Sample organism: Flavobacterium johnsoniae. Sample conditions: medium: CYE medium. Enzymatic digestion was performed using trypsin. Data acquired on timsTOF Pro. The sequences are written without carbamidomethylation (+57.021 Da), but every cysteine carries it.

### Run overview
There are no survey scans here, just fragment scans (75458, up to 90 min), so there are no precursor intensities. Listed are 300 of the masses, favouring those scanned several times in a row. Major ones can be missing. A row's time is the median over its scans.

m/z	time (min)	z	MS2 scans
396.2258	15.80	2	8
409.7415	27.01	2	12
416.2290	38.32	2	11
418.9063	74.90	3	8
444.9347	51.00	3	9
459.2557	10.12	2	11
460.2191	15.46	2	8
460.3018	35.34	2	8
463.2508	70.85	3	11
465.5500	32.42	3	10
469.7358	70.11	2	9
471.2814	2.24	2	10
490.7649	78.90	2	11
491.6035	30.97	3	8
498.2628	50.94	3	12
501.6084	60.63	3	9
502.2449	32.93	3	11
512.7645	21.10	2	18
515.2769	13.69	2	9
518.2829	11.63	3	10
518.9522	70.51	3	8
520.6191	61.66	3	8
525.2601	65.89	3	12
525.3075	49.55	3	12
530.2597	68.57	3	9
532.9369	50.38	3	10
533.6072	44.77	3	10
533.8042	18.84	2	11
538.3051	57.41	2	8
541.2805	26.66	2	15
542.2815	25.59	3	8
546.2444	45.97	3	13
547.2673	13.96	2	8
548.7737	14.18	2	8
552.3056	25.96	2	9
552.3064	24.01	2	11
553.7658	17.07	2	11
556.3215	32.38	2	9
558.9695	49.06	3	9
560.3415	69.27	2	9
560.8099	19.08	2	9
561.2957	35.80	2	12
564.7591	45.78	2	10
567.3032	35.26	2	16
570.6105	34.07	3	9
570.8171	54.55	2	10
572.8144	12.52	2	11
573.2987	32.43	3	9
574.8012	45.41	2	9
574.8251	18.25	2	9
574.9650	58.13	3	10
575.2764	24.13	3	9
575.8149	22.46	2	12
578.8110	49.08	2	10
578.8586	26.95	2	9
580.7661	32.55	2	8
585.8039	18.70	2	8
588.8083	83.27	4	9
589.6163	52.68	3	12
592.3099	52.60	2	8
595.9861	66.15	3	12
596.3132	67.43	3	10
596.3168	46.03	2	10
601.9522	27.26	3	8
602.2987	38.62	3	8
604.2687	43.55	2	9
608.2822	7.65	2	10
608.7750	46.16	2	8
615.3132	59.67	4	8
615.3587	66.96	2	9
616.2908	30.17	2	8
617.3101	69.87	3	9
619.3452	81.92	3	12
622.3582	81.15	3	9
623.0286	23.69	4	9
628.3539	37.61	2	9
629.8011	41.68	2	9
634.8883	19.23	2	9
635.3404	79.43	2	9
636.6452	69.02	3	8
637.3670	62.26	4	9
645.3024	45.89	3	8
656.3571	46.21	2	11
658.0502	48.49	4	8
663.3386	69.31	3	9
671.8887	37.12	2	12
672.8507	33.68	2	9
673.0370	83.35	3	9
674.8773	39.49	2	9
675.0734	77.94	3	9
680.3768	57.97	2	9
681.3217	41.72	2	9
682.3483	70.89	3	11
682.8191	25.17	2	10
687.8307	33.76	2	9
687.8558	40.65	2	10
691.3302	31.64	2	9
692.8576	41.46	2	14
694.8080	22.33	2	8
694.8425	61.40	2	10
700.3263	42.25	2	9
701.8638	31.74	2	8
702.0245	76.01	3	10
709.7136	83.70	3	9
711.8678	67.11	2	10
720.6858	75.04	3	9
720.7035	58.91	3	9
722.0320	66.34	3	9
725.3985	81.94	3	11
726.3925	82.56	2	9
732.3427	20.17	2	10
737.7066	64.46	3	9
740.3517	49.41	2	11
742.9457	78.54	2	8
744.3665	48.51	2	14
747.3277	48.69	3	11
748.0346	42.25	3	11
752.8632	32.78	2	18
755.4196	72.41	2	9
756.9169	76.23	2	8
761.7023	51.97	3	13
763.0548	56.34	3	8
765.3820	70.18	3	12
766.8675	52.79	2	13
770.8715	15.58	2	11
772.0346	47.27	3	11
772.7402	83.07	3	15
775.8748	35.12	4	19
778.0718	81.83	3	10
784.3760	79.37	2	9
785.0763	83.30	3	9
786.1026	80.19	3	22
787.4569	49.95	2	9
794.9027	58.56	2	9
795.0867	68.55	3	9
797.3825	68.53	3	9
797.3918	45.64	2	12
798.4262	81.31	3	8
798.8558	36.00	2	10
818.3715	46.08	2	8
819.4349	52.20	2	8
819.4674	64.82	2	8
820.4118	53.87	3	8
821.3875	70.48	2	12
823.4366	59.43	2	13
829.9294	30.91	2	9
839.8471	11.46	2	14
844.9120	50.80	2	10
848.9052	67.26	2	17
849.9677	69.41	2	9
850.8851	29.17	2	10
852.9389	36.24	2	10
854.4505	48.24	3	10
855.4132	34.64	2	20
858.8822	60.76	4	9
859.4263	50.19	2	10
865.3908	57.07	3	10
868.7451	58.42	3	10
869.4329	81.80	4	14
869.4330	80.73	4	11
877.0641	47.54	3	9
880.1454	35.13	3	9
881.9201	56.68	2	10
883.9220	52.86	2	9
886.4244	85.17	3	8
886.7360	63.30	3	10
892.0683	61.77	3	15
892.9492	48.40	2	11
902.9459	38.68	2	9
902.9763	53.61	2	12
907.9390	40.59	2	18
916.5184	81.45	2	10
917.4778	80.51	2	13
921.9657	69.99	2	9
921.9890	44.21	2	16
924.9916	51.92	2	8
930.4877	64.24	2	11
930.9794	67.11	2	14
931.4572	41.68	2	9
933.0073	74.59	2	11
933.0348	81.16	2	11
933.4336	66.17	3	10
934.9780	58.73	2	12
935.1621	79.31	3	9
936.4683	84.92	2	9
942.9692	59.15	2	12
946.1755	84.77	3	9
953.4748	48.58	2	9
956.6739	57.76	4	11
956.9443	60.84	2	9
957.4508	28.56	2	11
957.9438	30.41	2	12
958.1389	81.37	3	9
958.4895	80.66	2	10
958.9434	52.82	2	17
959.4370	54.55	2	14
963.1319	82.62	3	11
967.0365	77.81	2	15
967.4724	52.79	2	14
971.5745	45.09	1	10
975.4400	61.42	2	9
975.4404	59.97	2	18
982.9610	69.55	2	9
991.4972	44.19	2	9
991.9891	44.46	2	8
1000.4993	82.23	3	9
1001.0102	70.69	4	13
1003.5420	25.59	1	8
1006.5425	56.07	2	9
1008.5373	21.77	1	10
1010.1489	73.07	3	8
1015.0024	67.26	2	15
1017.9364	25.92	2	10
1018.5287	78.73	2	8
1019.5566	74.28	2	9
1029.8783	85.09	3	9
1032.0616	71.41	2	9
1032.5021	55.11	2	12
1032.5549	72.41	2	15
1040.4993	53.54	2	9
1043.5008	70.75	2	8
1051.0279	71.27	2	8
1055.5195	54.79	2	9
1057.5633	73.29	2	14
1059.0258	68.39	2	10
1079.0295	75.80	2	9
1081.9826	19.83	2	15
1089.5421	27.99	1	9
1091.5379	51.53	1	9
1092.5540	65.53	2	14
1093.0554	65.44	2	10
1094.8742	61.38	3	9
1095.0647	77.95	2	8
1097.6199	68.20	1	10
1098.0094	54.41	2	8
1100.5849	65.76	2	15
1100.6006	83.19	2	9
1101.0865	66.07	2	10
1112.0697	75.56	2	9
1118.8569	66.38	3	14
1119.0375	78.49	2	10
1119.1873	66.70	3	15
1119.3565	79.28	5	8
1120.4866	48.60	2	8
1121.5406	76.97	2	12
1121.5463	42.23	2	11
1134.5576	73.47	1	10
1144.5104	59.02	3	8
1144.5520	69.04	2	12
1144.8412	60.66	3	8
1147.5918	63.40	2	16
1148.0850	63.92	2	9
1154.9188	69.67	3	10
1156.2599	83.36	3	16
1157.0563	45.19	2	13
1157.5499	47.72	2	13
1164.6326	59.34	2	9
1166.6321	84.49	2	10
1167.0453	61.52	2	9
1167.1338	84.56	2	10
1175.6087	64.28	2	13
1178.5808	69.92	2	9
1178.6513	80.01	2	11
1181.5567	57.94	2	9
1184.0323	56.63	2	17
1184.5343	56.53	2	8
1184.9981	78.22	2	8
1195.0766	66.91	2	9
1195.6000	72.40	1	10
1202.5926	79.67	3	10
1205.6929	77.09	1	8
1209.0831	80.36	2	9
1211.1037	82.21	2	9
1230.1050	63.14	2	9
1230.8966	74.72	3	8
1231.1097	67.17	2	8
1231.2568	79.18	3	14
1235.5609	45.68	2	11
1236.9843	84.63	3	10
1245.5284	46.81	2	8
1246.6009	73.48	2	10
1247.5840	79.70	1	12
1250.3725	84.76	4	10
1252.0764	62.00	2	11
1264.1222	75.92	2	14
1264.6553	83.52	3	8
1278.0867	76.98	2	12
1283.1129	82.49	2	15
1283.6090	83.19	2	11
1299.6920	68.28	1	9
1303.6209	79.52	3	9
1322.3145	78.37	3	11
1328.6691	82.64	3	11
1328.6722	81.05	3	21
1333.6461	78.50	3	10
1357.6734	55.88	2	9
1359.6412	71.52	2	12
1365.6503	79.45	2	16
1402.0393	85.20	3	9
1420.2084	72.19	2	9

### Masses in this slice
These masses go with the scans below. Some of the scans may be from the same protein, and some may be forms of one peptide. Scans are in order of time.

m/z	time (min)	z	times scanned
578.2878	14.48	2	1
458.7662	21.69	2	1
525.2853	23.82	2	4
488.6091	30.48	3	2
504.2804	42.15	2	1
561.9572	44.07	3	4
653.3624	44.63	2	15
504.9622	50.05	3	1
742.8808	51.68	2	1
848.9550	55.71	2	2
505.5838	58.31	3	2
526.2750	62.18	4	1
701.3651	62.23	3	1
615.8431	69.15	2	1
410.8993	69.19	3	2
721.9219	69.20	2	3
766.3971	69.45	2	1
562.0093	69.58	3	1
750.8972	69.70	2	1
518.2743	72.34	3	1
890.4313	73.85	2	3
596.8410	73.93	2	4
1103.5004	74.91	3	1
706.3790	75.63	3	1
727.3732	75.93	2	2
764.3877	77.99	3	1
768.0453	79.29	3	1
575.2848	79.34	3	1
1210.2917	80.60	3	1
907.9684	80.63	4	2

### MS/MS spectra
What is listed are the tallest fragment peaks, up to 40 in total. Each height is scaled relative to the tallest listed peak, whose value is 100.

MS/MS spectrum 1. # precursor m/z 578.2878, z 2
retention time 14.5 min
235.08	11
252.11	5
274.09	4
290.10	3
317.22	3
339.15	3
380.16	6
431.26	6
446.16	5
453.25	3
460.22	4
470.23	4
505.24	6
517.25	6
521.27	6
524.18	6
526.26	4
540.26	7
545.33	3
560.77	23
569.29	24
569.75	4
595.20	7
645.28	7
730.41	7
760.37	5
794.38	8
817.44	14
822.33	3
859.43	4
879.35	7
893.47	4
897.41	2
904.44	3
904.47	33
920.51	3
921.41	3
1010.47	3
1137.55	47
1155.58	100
Interpreted peaks:
| m/z | ion |
|---|---|
| 1155.58 | prec |
| 904.47 | y9 |
| 569.29 | prec-H2O^2 |
| 817.44 | y8 |
| 879.35 | b9-NH3 |
| 730.41 | y7 |
| 505.24 | b10^2 |
| 431.26 | y4 |
| 521.27 | y10^2 |
| 252.11 | b2 |
| 290.10 | internal SSD |
| 317.22 | y3 |
| 339.15 | b3 |
| 822.33 | b8-NH3 |
Peptide matches:
* NHSSDALNGIK | 99%
From: DNA mismatch repair protein MutS (mutS, A5FJ63)

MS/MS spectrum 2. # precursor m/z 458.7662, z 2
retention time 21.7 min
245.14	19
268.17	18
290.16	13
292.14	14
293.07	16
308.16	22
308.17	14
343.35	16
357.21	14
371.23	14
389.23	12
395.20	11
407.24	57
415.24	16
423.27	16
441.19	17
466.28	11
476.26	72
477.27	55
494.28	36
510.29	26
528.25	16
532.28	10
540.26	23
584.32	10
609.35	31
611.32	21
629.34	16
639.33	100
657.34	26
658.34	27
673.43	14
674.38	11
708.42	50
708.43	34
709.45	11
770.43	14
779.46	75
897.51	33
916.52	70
Interpreted peaks:
| m/z | ion |
|---|---|
| 639.33 | b6-H2O |
| 779.46 | y7 |
| 476.26 | b5-H2O |
| 916.52 | prec |
| 407.24 | b4 |
| 494.28 | b5 |
| 708.43 | y6 |
| 609.35 | y5 |
| 657.34 | b6 |
| 510.29 | y4 |
| 629.34 | a6 |
| 423.27 | y3 |
| 308.17 | b3 |
| 770.43 | b7 |
| 357.21 | internal AVVS |
| 290.16 | b3-H2O |
| 389.23 | b4-H2O |
| 466.28 | a5 |
Peptide matches:
* HAVVSYLK | 99%
From: DNA mismatch repair protein MutS (mutS, A5FJ63)

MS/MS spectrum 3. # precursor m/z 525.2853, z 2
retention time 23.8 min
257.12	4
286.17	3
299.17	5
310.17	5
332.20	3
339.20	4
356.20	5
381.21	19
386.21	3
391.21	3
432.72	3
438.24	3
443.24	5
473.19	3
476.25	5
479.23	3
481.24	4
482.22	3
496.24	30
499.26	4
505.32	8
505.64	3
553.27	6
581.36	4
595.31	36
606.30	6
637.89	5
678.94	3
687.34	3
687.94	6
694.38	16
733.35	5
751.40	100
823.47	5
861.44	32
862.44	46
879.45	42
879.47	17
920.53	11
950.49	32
Interpreted peaks:
| m/z | ion |
|---|---|
| 751.40 | y7 |
| 862.44 | y8-NH3 |
| 879.45 | y8 |
| 595.31 | y5 |
| 950.49 | y9 |
| 861.44 | y8-H2O |
| 496.24 | y4 |
| 381.21 | y3 |
| 694.38 | y6 |
| 356.20 | b4 |
| 299.17 | b3 |
| 310.17 | y2 |
| 257.12 | internal AQG |
| 438.24 | b5-NH3 |
Peptide matches:
* VAQGVVDAYK | 99%
From: Succinate--CoA ligase [ADP-forming] subunit beta (sucC, A5FHX8)

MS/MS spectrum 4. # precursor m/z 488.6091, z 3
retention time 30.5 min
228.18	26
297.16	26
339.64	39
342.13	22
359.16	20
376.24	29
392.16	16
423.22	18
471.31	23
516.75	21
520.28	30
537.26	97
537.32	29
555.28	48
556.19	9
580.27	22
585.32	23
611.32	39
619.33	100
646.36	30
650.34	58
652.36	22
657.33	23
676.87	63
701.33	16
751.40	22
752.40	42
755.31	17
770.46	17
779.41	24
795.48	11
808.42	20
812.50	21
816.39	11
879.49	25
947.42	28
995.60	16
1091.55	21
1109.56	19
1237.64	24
Interpreted peaks:
| m/z | ion |
|---|---|
| 619.33 | y10^2 |
| 537.26 | y4 |
| 650.34 | y5 |
| 555.28 | y9^2 |
| 879.49 | y7 |
| 1237.64 | y10 |
| 585.32 | b5 |
| 751.40 | y6 |
| 1091.55 | y9-H2O |
| 1109.56 | y9 |
| 423.22 | y3 |
Peptide matches:
* ILKDDKTLNEFK | 99%
From: Candidate alpha-glycosyltransferase Glycosyltransferase family 4 (Fjoh_4580, A5FB42)

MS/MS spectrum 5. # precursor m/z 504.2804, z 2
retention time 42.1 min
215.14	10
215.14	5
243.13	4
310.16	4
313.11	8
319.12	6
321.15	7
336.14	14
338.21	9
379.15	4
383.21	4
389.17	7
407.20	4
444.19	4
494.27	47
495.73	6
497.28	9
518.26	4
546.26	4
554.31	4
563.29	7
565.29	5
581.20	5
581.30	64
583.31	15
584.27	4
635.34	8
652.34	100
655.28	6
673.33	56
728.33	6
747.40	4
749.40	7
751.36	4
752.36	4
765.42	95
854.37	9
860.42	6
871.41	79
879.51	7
Interpreted peaks:
| m/z | ion |
|---|---|
| 652.34 | y6 |
| 765.42 | y7 |
| 581.30 | y5 |
| 494.27 | y4 |
| 215.14 | a2 |
| 338.21 | b3-H2O |
| 563.29 | y5-H2O |
| 383.21 | y7^2 |
| 243.13 | b2 |
| 747.40 | y7-H2O |
Peptide matches:
* EILASYGVR | 99%
From: Succinate--CoA ligase [ADP-forming] subunit beta (sucC, A5FHX8)

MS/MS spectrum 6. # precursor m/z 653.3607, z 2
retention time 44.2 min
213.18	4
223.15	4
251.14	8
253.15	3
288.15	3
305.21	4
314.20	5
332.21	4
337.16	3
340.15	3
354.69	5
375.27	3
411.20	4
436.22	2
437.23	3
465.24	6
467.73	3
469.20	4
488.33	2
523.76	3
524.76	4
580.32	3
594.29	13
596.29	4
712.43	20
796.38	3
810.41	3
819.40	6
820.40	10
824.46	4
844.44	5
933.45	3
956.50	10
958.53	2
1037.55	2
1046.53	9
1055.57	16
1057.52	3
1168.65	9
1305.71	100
Interpreted peaks:
| m/z | ion |
|---|---|
| 1305.71 | prec |
| 712.43 | y6 |
| 1055.57 | y9 |
| 594.29 | b5 |
| 956.50 | y8 |
| 1168.65 | y10 |
| 1046.53 | b9 |
| 465.24 | b4 |
| 819.40 | b7 |
| 332.21 | b3-H2O |
| 824.46 | y7-NH3 |
| 469.20 | internal EPQN |
| 337.16 | b6-H2O^2 |
| 523.76 | b9^2 |
| 933.45 | b8 |
| 1037.55 | y9-H2O |
Peptide matches:
* HLVDEPQNLIK | 99%
From: Albumin (ALB, P02769, Bos taurus), a common contaminant

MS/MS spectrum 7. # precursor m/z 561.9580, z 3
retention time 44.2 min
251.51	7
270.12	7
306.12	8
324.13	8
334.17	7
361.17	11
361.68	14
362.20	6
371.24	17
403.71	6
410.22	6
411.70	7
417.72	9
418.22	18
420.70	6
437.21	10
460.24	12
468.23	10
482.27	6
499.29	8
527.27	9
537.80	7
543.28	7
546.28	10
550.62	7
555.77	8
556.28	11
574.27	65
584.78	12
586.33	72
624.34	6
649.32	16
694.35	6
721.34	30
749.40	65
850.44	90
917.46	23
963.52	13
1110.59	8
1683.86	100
Interpreted peaks:
| m/z | ion |
|---|---|
| 1683.86 | prec |
| 850.44 | y7 |
| 586.33 | y5 |
| 574.27 | b5 |
| 749.40 | y6 |
| 721.34 | b6 |
| 917.46 | b8-H2O |
| 371.24 | y3 |
| 963.52 | y8 |
| 361.17 | b6^2 |
| 556.28 | prec-NH3^3 |
| 437.21 | b4 |
| 468.23 | b8^2 |
| 417.72 | b7^2 |
| 1110.59 | y9 |
| 306.12 | b3-H2O |
| 324.13 | b3 |
| 499.29 | y4 |
| 624.34 | y10^2 |
| 482.27 | y8^2 |
Peptide matches:
* GHEIHFITYSQPVR | 99%
From: Candidate alpha-glycosyltransferase Glycosyltransferase family 4 (Fjoh_4580, A5FB42)

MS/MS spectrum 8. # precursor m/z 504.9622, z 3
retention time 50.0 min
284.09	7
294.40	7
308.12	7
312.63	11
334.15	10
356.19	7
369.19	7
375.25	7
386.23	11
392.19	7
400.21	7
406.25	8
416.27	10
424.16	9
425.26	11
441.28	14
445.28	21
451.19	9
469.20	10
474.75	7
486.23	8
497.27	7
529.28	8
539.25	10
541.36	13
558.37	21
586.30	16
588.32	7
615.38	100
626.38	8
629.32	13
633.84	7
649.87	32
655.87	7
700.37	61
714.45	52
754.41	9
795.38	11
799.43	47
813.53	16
Interpreted peaks:
| m/z | ion |
|---|---|
| 615.38 | y6 |
| 700.37 | b7 |
| 714.45 | y7 |
| 799.43 | b8 |
| 649.87 | y13^2 |
| 558.37 | y5 |
| 445.28 | y4 |
| 813.53 | y8 |
| 629.32 | b6 |
| 400.21 | b8^2 |
| 497.27 | b5-NH3 |
Peptide matches:
* TIGKNDAVVGLANIK | 99%
From: Hypothetical lipoprotein (Fjoh_0820, A5FLS2)

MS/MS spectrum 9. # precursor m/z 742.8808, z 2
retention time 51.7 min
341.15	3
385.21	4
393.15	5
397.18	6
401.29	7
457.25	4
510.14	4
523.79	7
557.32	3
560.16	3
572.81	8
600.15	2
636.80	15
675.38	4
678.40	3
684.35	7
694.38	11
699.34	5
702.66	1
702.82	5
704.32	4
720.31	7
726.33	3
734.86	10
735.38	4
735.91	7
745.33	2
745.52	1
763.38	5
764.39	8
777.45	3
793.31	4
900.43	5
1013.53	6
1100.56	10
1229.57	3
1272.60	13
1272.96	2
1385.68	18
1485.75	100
Interpreted peaks:
| m/z | ion |
|---|---|
| 1385.68 | y12 |
| 636.80 | y11^2 |
| 1272.60 | y11 |
| 1100.56 | y9 |
| 401.29 | y3 |
| 684.35 | y12-H2O^2 |
| 1013.53 | y8 |
| 763.38 | y6 |
| 900.43 | y7 |
| 385.21 | b4 |
Peptide matches:
* VIGDSLHSCDLLR | 99%
From: DNA mismatch repair protein MutS (mutS, A5FJ63)

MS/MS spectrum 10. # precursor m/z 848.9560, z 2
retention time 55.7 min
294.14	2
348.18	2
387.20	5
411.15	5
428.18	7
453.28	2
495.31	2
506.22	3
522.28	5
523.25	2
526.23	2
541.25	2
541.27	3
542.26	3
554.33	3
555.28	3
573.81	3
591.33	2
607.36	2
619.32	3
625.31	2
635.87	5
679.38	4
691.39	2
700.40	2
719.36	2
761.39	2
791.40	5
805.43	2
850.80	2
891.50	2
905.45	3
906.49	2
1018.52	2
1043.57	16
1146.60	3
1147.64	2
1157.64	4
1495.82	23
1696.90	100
Interpreted peaks:
| m/z | ion |
|---|---|
| 1696.90 | prec |
| 1495.82 | y12 |
| 1043.57 | y8 |
| 428.18 | b4 |
| 522.28 | y8^2 |
| 791.40 | b7 |
| 387.20 | b7-H2O^2 |
| 411.15 | b4-NH3 |
| 679.38 | y5 |
| 1146.60 | b10 |
| 905.45 | b8 |
| 573.81 | b10^2 |
| 541.27 | b5 |
| 691.39 | y11-NH3^2 |
| 1018.52 | b9 |
| 906.49 | y7 |
| 719.36 | b12^2 |
| 523.25 | b5-H2O |
| 805.43 | y13^2 |
Peptide matches:
* SNPEILHNIQYQIK | 99%
From: DNA mismatch repair protein MutS (mutS, A5FJ63)

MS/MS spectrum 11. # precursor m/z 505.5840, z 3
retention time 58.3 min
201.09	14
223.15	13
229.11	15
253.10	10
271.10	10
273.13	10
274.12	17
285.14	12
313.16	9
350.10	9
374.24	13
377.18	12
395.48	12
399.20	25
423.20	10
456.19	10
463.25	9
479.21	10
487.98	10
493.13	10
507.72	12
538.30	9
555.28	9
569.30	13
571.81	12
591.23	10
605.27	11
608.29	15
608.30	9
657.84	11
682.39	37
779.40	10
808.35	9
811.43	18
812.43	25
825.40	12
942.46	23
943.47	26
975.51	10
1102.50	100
Interpreted peaks:
| m/z | ion |
|---|---|
| 1102.50 | y9 |
| 682.39 | y6 |
| 943.47 | y8 isotope |
| 399.20 | y3 |
| 942.46 | y8 |
| 811.43 | y7 |
| 608.29 | y10^2 |
| 201.09 | b2 |
| 569.30 | y5 |
| 657.84 | y11^2 |
| 423.20 | internal GIHD |
Peptide matches:
* AEVLCMELGIHDK | 99%
From: Candidate alpha-glycosyltransferase Glycosyltransferase family 4 (Fjoh_4580, A5FB42)

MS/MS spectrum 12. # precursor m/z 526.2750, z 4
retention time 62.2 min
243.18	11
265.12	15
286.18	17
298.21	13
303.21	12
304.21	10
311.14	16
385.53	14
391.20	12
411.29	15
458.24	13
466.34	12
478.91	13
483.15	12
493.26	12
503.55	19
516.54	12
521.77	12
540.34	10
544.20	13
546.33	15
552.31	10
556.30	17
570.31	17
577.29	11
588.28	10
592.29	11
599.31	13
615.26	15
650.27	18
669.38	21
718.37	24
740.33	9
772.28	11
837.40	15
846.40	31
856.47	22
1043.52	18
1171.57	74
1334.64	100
Interpreted peaks:
| m/z | ion |
|---|---|
| 1334.64 | y10 |
| 1171.57 | y9 |
| 846.40 | y13^2 |
| 856.47 | y6 |
| 669.38 | b6 |
| 411.29 | b4 |
| 837.40 | y13-H2O^2 |
| 546.33 | y4 |
| 298.21 | b3 |
| 303.21 | y2 |
| 493.26 | y7^2 |
| 521.77 | y8^2 |
| 391.20 | y9^3 |
| 577.29 | y9-H2O^2 |
| 540.34 | b5 |
Peptide matches:
* VVVIEEVYEGEYFKDKR | 99%
From: Phosphatidylserine decarboxylase (SAMN05444388_105344, A0A1M7BAI2)

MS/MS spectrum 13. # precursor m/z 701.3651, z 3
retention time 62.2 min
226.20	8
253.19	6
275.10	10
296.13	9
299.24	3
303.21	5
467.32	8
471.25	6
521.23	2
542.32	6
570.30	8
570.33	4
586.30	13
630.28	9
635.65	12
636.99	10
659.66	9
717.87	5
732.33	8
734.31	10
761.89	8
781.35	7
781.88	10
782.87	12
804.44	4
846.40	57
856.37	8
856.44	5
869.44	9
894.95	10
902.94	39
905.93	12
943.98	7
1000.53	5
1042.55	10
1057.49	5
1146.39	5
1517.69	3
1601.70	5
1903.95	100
Interpreted peaks:
| m/z | ion |
|---|---|
| 1903.95 | y15 |
| 846.40 | y13^2 |
| 902.94 | y14^2 |
| 586.30 | y9^2 |
| 781.88 | y12^2 |
| 1042.55 | y8 |
| 943.98 | y15-NH3^2 |
| 471.25 | internal VIEE |
| 303.21 | y2 |
| 521.23 | internal EEVY |
Peptide matches:
* VVVIEEVYEGEYFKDKR | 90%
From: Phosphatidylserine decarboxylase (SAMN05444388_105344, A0A1M7BAI2)

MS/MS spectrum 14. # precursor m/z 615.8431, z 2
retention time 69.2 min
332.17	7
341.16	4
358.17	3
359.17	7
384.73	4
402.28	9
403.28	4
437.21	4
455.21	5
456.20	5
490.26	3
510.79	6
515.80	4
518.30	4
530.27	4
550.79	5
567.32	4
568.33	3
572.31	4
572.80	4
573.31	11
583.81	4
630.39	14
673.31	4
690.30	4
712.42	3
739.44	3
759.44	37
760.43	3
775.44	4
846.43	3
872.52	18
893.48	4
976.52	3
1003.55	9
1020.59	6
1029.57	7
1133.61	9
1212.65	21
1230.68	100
Interpreted peaks:
| m/z | ion |
|---|---|
| 1230.68 | prec |
| 759.44 | y6 |
| 872.52 | y7 |
| 630.39 | y5 |
| 1133.61 | y9 |
| 402.28 | y3 |
| 359.17 | b3 |
| 341.16 | b3-H2O |
| 567.32 | y9^2 |
Peptide matches:
* PNFIELDKVR | 98%
From: Candidate alpha-glycosyltransferase Glycosyltransferase family 4 (Fjoh_4580, A5FB42)

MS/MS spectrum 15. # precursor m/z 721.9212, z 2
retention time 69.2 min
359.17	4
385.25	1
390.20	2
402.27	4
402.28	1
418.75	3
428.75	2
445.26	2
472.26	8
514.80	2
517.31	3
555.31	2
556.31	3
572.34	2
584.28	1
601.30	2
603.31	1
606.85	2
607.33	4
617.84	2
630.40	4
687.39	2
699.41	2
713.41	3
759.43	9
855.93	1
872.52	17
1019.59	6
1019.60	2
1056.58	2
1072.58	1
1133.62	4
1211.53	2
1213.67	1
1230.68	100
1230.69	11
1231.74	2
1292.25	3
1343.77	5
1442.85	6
Compared with scan 14, the neutral mass is about 212.16 Da heavier. The peaks in common include that scan's y3, y5, y6, y7 and y9.
Interpreted peaks:
| m/z | ion |
|---|---|
| 872.52 | y7 |
| 1230.69 | y10 |
| 759.43 | y6 |
| 472.26 | internal IPNF |
| 1019.59 | y8 |
| 1442.85 | prec |
| 1343.77 | y11 |
| 630.40 | y5 |
| 607.33 | y10-NH3^2 |
| 1133.62 | y9 |
| 359.17 | internal PNF |
| 517.31 | y4 |
| 713.41 | prec-NH3^2 |
| 390.20 | internal FIE |
| 601.30 | internal PNFIE |
| 606.85 | y10-H2O^2 |
| 385.25 | y3-NH3 |
| 1213.67 | y10-NH3 |
| 402.28 | y3 |
Peptide matches:
* VIPNFIELDKVR | 99%
From: Candidate alpha-glycosyltransferase Glycosyltransferase family 4 (Fjoh_4580, A5FB42)

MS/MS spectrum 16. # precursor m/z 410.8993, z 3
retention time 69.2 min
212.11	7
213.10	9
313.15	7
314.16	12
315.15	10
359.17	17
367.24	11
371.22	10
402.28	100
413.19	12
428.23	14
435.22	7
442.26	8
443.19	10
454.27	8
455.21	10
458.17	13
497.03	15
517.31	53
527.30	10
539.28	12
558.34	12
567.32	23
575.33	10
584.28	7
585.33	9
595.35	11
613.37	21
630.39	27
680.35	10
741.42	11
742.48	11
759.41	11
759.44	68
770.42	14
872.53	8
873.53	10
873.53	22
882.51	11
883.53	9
Same neutral mass as scan 14, in a different charge state and at about the same time. The peaks in common include that scan's b3, y3, y5, y6, y7 and y9^2.
Interpreted peaks:
| m/z | ion |
|---|---|
| 402.28 | y3 |
| 759.44 | y6 |
| 517.31 | y4 |
| 630.39 | y5 |
| 567.32 | y9^2 |
| 613.37 | y5-NH3 |
| 359.17 | b3 |
| 741.42 | y6-H2O |
| 872.53 | y7 |
| 584.28 | b5-NH3 |
| 212.11 | b2 |
Peptide matches:
* PNFIELDKVR | 99%
From: Candidate alpha-glycosyltransferase Glycosyltransferase family 4 (Fjoh_4580, A5FB42)

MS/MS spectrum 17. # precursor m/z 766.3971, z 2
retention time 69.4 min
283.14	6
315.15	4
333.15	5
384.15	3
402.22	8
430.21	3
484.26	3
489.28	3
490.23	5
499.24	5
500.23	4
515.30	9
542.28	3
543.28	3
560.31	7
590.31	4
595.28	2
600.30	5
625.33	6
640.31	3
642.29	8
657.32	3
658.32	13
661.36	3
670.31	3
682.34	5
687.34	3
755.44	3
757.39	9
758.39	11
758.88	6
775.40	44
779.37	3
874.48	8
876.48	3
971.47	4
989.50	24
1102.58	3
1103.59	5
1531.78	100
Interpreted peaks:
| m/z | ion |
|---|---|
| 1531.78 | prec |
| 775.40 | y8 |
| 989.50 | y10 |
| 658.32 | b6 |
| 758.39 | y8-NH3 |
| 515.30 | a5 |
| 757.39 | b7 |
| 874.48 | y9 |
| 560.31 | y5 |
| 283.14 | b3 |
| 625.33 | y12^2 |
| 490.23 | internal NFLD |
| 682.34 | y13^2 |
| 333.15 | internal ANF |
| 489.28 | y4 |
| 640.31 | b6-H2O |
| 543.28 | b5 |
| 661.36 | y6 |
| 430.21 | b4 |
| 1102.58 | y11 |
Peptide matches:
* PANFLDVGGTADAKR | 99%
From: Succinate--CoA ligase [ADP-forming] subunit beta (sucC, A5FHX8)

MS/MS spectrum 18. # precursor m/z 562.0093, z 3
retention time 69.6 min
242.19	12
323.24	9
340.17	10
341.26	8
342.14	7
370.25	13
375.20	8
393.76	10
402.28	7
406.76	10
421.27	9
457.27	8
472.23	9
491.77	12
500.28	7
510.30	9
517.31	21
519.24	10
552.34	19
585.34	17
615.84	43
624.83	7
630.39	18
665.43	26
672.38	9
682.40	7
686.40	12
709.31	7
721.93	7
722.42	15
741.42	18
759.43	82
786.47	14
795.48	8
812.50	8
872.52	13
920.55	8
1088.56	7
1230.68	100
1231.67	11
Relative to scan 15, this peptide measures about 241.18 Da heavier. The peaks in common include scan 15's y3, y4, y5, y6, y7 and y10.
Interpreted peaks:
| m/z | ion |
|---|---|
| 1230.68 | y10 |
| 759.43 | y6 |
| 615.84 | y10^2 |
| 665.43 | b6 |
| 517.31 | y4 |
| 741.42 | y6-H2O |
| 630.39 | y5 |
| 872.52 | y7 |
| 242.19 | b2 |
| 406.76 | b7^2 |
| 323.24 | b3-H2O |
| 672.38 | y11^2 |
| 510.30 | y8^2 |
| 341.26 | b3 |
| 795.48 | b7-NH3 |
| 375.20 | internal NFI |
| 812.50 | b7 |
| 721.93 | y12^2 |
| 500.28 | y4-NH3 |
| 402.28 | y3 |
Peptide matches:
* IKVIPNFIELDKVR | 99%
From: Candidate alpha-glycosyltransferase Glycosyltransferase family 4 (Fjoh_4580, A5FB42)

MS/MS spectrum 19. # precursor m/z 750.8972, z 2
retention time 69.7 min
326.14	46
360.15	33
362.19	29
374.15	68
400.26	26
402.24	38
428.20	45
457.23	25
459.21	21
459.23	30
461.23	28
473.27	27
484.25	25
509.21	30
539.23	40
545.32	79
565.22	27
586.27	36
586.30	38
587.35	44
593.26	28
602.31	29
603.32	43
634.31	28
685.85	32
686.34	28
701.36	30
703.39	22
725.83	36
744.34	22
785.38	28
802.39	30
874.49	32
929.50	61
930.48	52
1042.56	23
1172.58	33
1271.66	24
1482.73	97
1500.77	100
Interpreted peaks:
| m/z | ion |
|---|---|
| 1500.77 | prec |
| 929.50 | y8 |
| 701.36 | y12^2 |
| 459.23 | b4 |
| 686.34 | b6 |
| 457.23 | y4-NH3 |
| 1042.56 | y9 |
Peptide matches:
* VMDILNNVQLEGR | 90%
From: RNA helicase (SAMN05444388_105149, A0A1M7BQJ1)

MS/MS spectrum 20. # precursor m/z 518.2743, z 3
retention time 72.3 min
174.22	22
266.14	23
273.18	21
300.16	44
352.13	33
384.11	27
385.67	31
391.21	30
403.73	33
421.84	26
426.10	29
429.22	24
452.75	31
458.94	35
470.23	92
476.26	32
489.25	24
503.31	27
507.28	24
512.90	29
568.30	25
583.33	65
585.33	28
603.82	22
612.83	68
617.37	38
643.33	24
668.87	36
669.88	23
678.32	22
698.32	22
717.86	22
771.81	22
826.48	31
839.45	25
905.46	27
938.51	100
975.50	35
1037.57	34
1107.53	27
Interpreted peaks:
| m/z | ion |
|---|---|
| 470.23 | y4 |
| 668.87 | y11^2 |
| 1037.57 | y9 |
| 403.73 | y7-H2O^2 |
| 603.82 | y10-NH3^2 |
| 717.86 | y12-NH3^2 |
Peptide matches:
* TDLWVNQLLGEHK | 90%
From: TonB-dependent receptor (Fjoh_0545, A5FMJ2)

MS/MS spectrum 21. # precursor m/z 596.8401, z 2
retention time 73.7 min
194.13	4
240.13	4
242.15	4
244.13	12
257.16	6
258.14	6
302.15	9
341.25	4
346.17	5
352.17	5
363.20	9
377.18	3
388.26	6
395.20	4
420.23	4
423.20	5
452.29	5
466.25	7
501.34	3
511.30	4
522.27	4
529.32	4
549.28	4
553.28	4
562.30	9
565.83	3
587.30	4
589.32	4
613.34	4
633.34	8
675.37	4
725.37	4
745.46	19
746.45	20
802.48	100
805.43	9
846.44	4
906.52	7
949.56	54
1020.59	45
Interpreted peaks:
| m/z | ion |
|---|---|
| 802.48 | y7 |
| 949.56 | y8 |
| 1020.59 | y9 |
| 745.46 | y6 |
| 244.13 | b3 |
| 805.43 | b8 |
| 258.14 | y2-NH3 |
| 388.26 | y3 |
| 352.17 | internal FGF |
| 452.29 | internal PLIQ |
| 242.15 | internal IQ |
| 501.34 | y4 |
Peptide matches:
* TAAFGFPLIQK | 99%
From: RNA helicase (SAMN05444388_105149, A0A1M7BQJ1)

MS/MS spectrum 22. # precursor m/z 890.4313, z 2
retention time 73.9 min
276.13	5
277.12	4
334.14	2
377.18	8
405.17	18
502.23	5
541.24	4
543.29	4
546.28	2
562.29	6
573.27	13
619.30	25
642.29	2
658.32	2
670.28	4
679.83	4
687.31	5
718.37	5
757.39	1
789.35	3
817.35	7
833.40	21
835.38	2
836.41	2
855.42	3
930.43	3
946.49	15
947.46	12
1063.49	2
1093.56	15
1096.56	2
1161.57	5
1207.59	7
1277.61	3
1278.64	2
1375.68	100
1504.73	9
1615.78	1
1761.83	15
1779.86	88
Interpreted peaks:
| m/z | ion |
|---|---|
| 1375.68 | y14 |
| 1779.86 | prec |
| 619.30 | y7 |
| 833.40 | y9 |
| 405.17 | b4 |
| 1093.56 | y11 |
| 946.49 | y10 |
| 573.27 | b6 |
| 947.46 | b9 |
| 1504.73 | y15 |
| 377.18 | a4 |
| 817.35 | b8-NH3 |
| 1207.59 | y12 |
| 562.29 | y6 |
| 718.37 | y8 |
| 687.31 | b7 |
| 1161.57 | b11 |
| 502.23 | b5 |
| 276.13 | b3 |
| 277.12 | internal FE |
| 543.29 | internal PANFL |
| 679.83 | y14-NH3^2 |
| 670.28 | b7-NH3 |
| 930.43 | b9-NH3 |
| 1278.64 | y13 |
| 658.32 | internal PANFLD |
Peptide matches:
* AGFEPANFLDVGGTADAK | 99%
From: Succinate--CoA ligase [ADP-forming] subunit beta (sucC, A5FHX8)

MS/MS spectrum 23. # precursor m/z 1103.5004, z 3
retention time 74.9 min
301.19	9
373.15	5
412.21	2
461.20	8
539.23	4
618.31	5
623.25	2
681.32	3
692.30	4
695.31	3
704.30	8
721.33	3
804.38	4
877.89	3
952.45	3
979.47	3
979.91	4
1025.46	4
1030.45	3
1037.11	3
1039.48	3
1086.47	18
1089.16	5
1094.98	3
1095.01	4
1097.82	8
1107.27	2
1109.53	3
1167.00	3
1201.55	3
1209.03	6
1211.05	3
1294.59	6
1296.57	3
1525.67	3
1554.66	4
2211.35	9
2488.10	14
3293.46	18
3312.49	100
Interpreted peaks:
| m/z | ion |
|---|---|
| 2488.10 | y22 |
| 301.19 | y3 |
| 1097.82 | prec-NH3^3 |
| 461.20 | b4 |
| 704.30 | b6-H2O |
| 1209.03 | y21^2 |
| 618.31 | y11^2 |
| 979.91 | b17^2 |
| 1554.66 | y27^2 |
| 804.38 | y15^2 |
| 1201.55 | b21^2 |
| 877.89 | b15-H2O^2 |
| 1039.48 | b9 |
Peptide matches:
* TVMENFVAFVDKCCAADDKEACFAVEGPK | 90%
From: Albumin (ALB, P02769, Bos taurus), a common contaminant

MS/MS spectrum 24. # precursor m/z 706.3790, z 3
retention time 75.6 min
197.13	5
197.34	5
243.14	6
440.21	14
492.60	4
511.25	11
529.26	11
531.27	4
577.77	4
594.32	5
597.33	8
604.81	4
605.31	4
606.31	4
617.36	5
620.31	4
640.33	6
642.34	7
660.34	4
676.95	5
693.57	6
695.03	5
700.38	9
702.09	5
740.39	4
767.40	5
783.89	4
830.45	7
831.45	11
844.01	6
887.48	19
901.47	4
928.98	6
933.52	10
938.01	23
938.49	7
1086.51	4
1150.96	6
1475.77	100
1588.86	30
Interpreted peaks:
| m/z | ion |
|---|---|
| 1475.77 | y14 |
| 1588.86 | y15 |
| 938.01 | y18^2 |
| 887.48 | y17^2 |
| 440.21 | b4-H2O |
| 511.25 | b5-H2O |
| 529.26 | b5 |
| 700.38 | prec-H2O^3 |
| 642.34 | b6 |
| 830.45 | y16^2 |
| 640.33 | y12^2 |
| 928.98 | y18-H2O^2 |
| 243.14 | b2 |
| 197.13 | internal PV |
| 605.31 | y11^2 isotope |
| 604.81 | y11^2 |
Peptide matches:
* EITNALPVAMLRPFSSAGSR | 90%
From: Spore maturation protein SpmA (SAMN05444388_10874, A0A1M5RAL9)

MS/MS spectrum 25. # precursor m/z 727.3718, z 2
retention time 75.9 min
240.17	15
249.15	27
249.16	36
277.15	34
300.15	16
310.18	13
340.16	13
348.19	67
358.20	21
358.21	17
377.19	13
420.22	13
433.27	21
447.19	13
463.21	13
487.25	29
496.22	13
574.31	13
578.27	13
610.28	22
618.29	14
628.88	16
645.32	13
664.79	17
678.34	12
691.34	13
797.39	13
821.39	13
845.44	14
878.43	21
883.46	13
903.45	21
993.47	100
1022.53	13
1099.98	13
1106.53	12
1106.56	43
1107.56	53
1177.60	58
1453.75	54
Interpreted peaks:
| m/z | ion |
|---|---|
| 993.47 | y8 |
| 348.19 | b3 |
| 1177.60 | y10 |
| 1107.56 | y9 isotope |
| 1106.56 | y9 |
| 249.16 | a2 |
| 277.15 | b2 |
| 487.25 | y4 |
| 878.43 | y7 |
| 358.21 | y3 |
| 618.29 | y5 |
Peptide matches:
* IYAIDFIMEPNK | 99%
From: Pimeloyl-ACP methyl ester carboxylesterase (SAMN05444388_10690, A0A1M5PX51)

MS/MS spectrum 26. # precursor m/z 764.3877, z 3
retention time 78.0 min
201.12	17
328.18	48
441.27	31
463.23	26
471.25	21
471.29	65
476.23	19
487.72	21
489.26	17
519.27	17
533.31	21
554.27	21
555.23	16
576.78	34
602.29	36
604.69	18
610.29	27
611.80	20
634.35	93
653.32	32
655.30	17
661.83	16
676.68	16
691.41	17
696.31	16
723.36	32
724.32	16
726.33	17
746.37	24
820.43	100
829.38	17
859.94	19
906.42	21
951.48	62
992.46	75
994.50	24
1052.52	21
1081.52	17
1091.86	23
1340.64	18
Interpreted peaks:
| m/z | ion |
|---|---|
| 820.43 | y6 |
| 634.35 | y5 |
| 471.29 | y4 |
| 951.48 | y7 |
| 328.18 | b3 |
| 576.78 | b11^2 |
| 441.27 | b4 |
| 994.50 | b9 |
| 1052.52 | y8 |
| 476.23 | y7^2 |
| 1340.64 | b13 |
| 201.12 | a2 |
| 691.41 | b6 |
| 829.38 | b15^2 |
Peptide matches:
* DLVLLHGMDASSTMWYPNIK | 90%
From: Pimeloyl-ACP methyl ester carboxylesterase (SAMN05444388_10690, A0A1M5PX51)

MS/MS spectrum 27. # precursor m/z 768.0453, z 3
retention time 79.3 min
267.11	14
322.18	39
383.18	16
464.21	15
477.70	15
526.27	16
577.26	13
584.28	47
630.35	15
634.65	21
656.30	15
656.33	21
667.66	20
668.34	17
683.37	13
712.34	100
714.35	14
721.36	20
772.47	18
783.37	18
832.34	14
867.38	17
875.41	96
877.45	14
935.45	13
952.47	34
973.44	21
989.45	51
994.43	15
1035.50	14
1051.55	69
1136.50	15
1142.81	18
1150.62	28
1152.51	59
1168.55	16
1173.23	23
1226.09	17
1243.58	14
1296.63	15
Interpreted peaks:
| m/z | ion |
|---|---|
| 712.34 | y6 |
| 875.41 | y7 |
| 1051.55 | b10 |
| 1152.51 | y9 |
| 989.45 | y8 |
| 584.28 | y4 |
| 952.47 | b9 |
| 1150.62 | b11 |
| 1296.63 | b12-NH3 |
| 935.45 | b9-NH3 |
Peptide matches:
* VADPINNLDVVYNYGAFDFR | 90%
From: Lnb N-terminal periplasmic domain-containing protein (Fjoh_0289, A5FN95)

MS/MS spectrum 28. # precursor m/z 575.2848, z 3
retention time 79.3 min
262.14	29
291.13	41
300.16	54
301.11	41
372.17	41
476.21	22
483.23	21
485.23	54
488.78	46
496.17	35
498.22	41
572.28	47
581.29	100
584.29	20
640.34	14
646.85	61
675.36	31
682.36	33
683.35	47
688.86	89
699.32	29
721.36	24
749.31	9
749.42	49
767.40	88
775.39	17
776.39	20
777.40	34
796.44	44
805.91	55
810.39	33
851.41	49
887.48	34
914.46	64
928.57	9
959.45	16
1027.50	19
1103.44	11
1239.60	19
Interpreted peaks:
| m/z | ion |
|---|---|
| 581.29 | y4 |
| 767.40 | y6 |
| 914.46 | y7 |
| 300.16 | b3 |
| 485.23 | b5 |
| 810.39 | b8 |
| 1239.60 | y10 |
Peptide matches:
* LADANPDIFSVVFCR | 90%
From: RNA helicase (SAMN05444388_105149, A0A1M7BQJ1)

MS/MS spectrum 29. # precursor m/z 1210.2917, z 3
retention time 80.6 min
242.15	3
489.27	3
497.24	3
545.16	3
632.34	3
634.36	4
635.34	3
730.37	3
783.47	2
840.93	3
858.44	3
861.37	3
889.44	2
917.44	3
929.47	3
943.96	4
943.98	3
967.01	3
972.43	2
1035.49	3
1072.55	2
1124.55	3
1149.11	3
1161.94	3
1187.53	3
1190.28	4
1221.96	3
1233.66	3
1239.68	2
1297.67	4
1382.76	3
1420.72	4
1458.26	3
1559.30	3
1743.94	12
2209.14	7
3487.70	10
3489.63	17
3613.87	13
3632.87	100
Interpreted peaks:
| m/z | ion |
|---|---|
| 1743.94 | y16 |
| 2209.14 | b21 |
| 1420.72 | y13 |
| 1297.67 | b25^2 |
| 840.93 | b16-NH3^2 |
| 929.47 | y17-NH3^2 |
| 1233.66 | b24^2 |
| 489.27 | y4 |
| 1124.55 | y21^2 |
| 1458.26 | y27^2 |
| 242.15 | b2 |
| 497.24 | b5-NH3 |
Peptide matches:
* LQGTNAEIAKELIDNSGMPILSAVQFQEAADQVK | 60%
From: Succinate--CoA ligase [ADP-forming] subunit beta (sucC, A5FHX8), if the peptide is right

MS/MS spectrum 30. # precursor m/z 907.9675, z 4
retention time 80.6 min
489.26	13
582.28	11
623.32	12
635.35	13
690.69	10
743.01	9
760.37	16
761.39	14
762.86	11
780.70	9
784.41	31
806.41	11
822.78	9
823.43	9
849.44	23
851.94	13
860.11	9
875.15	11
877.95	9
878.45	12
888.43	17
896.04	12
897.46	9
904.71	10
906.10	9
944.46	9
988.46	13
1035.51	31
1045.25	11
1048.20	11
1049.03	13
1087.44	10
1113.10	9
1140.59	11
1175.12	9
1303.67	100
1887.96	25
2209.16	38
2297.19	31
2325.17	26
Interpreted peaks:
| m/z | ion |
|---|---|
| 2209.16 | b21 |
| 1035.51 | y9 |
| 849.44 | b16^2 |
| 888.43 | y8 |
| 760.37 | y7 |
| 489.26 | y4 |
| 878.45 | b17^2 isotope |
| 623.32 | y11-NH3^2 |
| 582.28 | y10^2 |
| 877.95 | b17^2 |
| 1175.12 | b23-H2O^2 |
Peptide matches:
* LQGTNAEIAKELIDNSGMPILSAVQFQEAADQVK | 60%
From: Succinate--CoA ligase [ADP-forming] subunit beta (sucC, A5FHX8), if the peptide is right

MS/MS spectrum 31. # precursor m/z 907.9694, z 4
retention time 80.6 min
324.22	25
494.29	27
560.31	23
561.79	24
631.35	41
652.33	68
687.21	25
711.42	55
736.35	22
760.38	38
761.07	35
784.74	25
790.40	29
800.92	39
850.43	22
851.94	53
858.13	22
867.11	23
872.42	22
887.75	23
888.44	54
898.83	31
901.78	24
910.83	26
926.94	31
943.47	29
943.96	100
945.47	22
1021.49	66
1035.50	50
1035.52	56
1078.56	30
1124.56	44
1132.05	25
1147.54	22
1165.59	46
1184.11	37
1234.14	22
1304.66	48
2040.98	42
Interpreted peaks:
| m/z | ion |
|---|---|
| 1035.52 | y9 |
| 888.44 | y8 |
| 1124.56 | y21^2 |
| 631.35 | y6 |
| 760.38 | y7 |
| 1184.11 | b23^2 |
| 943.47 | b18^2 |
| 560.31 | y5 |
Peptide matches:
* LQGTNAEIAKELIDNSGMPILSAVQFQEAADQVK | 60%
From: Succinate--CoA ligase [ADP-forming] subunit beta (sucC, A5FHX8), if the peptide is right

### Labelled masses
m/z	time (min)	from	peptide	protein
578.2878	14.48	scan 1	NHSSDALNGIK	mutS
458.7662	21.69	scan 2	HAVVSYLK	mutS
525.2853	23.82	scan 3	VAQGVVDAYK	sucC
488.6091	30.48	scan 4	ILKDDKTLNEFK	Candidate alpha-glycosyltransferase Glycosyltransferase family 4 (A5FB42)
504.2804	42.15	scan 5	EILASYGVR	sucC
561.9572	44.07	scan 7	GHEIHFITYSQPVR	Candidate alpha-glycosyltransferase Glycosyltransferase family 4 (A5FB42)
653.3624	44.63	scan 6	HLVDEPQNLIK	ALB of Bos taurus, a contaminant
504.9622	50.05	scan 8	TIGKNDAVVGLANIK	Hypothetical lipoprotein (A5FLS2)
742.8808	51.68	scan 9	VIGDSLHSCDLLR	mutS
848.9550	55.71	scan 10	SNPEILHNIQYQIK	mutS
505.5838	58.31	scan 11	AEVLCMELGIHDK	Candidate alpha-glycosyltransferase Glycosyltransferase family 4 (A5FB42)
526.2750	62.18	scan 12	VVVIEEVYEGEYFKDKR	Phosphatidylserine decarboxylase (A0A1M7BAI2)
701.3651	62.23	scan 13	VVVIEEVYEGEYFKDKR	Phosphatidylserine decarboxylase (A0A1M7BAI2)
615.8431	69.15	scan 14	PNFIELDKVR	Candidate alpha-glycosyltransferase Glycosyltransferase family 4 (A5FB42)
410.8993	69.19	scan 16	PNFIELDKVR	Candidate alpha-glycosyltransferase Glycosyltransferase family 4 (A5FB42)
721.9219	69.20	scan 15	VIPNFIELDKVR	Candidate alpha-glycosyltransferase Glycosyltransferase family 4 (A5FB42)
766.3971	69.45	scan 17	PANFLDVGGTADAKR	sucC
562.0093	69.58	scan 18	IKVIPNFIELDKVR	Candidate alpha-glycosyltransferase Glycosyltransferase family 4 (A5FB42)
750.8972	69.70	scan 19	VMDILNNVQLEGR	RNA helicase (A0A1M7BQJ1)
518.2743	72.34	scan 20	TDLWVNQLLGEHK	TonB-dependent receptor (A5FMJ2)
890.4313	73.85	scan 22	AGFEPANFLDVGGTADAK	sucC
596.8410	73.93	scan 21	TAAFGFPLIQK	RNA helicase (A0A1M7BQJ1)
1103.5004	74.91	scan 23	TVMENFVAFVDKCCAADDKEACFAVEGPK	ALB of Bos taurus, a contaminant
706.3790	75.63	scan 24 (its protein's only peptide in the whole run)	EITNALPVAMLRPFSSAGSR	Spore maturation protein SpmA (A0A1M5RAL9) (rests on one peptide)
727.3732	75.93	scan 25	IYAIDFIMEPNK	Pimeloyl-ACP methyl ester carboxylesterase (A0A1M5PX51)
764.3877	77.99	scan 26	DLVLLHGMDASSTMWYPNIK	Pimeloyl-ACP methyl ester carboxylesterase (A0A1M5PX51)
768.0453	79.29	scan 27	VADPINNLDVVYNYGAFDFR	Lnb N-terminal periplasmic domain-containing protein (A5FN95)
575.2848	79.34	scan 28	LADANPDIFSVVFCR	RNA helicase (A0A1M7BQJ1)
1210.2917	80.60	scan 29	LQGTNAEIAKELIDNSGMPILSAVQFQEAADQVK (uncertain)	sucC, if the peptide is right
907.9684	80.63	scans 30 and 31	LQGTNAEIAKELIDNSGMPILSAVQFQEAADQVK (uncertain)	sucC, if the peptide is right

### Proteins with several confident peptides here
- Scans 1, 2, 9 and 10: 4 peptides of DNA mismatch repair protein MutS (mutS, A5FJ63). These scans cover residues 325-346, 395-407 and 806-816 of its 868 residues.
- Scans 3, 5, 17 and 22: 4 peptides of Succinate--CoA ligase [ADP-forming] subunit beta (sucC, A5FHX8). These scans cover residues 10-18, 288-306 and 337-346 of its 397 residues. Scans 29, 30 and 31 may belong here too.
- Scans 4, 7, 11, 14, 15, 16 and 18: 6 peptides of Candidate alpha-glycosyltransferase Glycosyltransferase family 4 (Fjoh_4580, A5FB42). These scans cover residues 29-42, 169-182, 244-256 and 335-346 of its 378 residues.
- Scans 6 and 23: 2 peptides of Albumin (ALB, P02769, Bos taurus), a common contaminant. These scans cover residues 402-412 and 569-597 of its 607 residues.
- Scans 19, 21 and 28: 3 peptides of RNA helicase (SAMN05444388_105149, A0A1M7BQJ1). These scans cover residues 54-64, 236-250 and 517-529 of its 634 residues.
- Scans 25 and 26: 2 peptides of Pimeloyl-ACP methyl ester carboxylesterase (SAMN05444388_10690, A0A1M5PX51). These scans cover residues 78-97 and 105-116 of its 312 residues.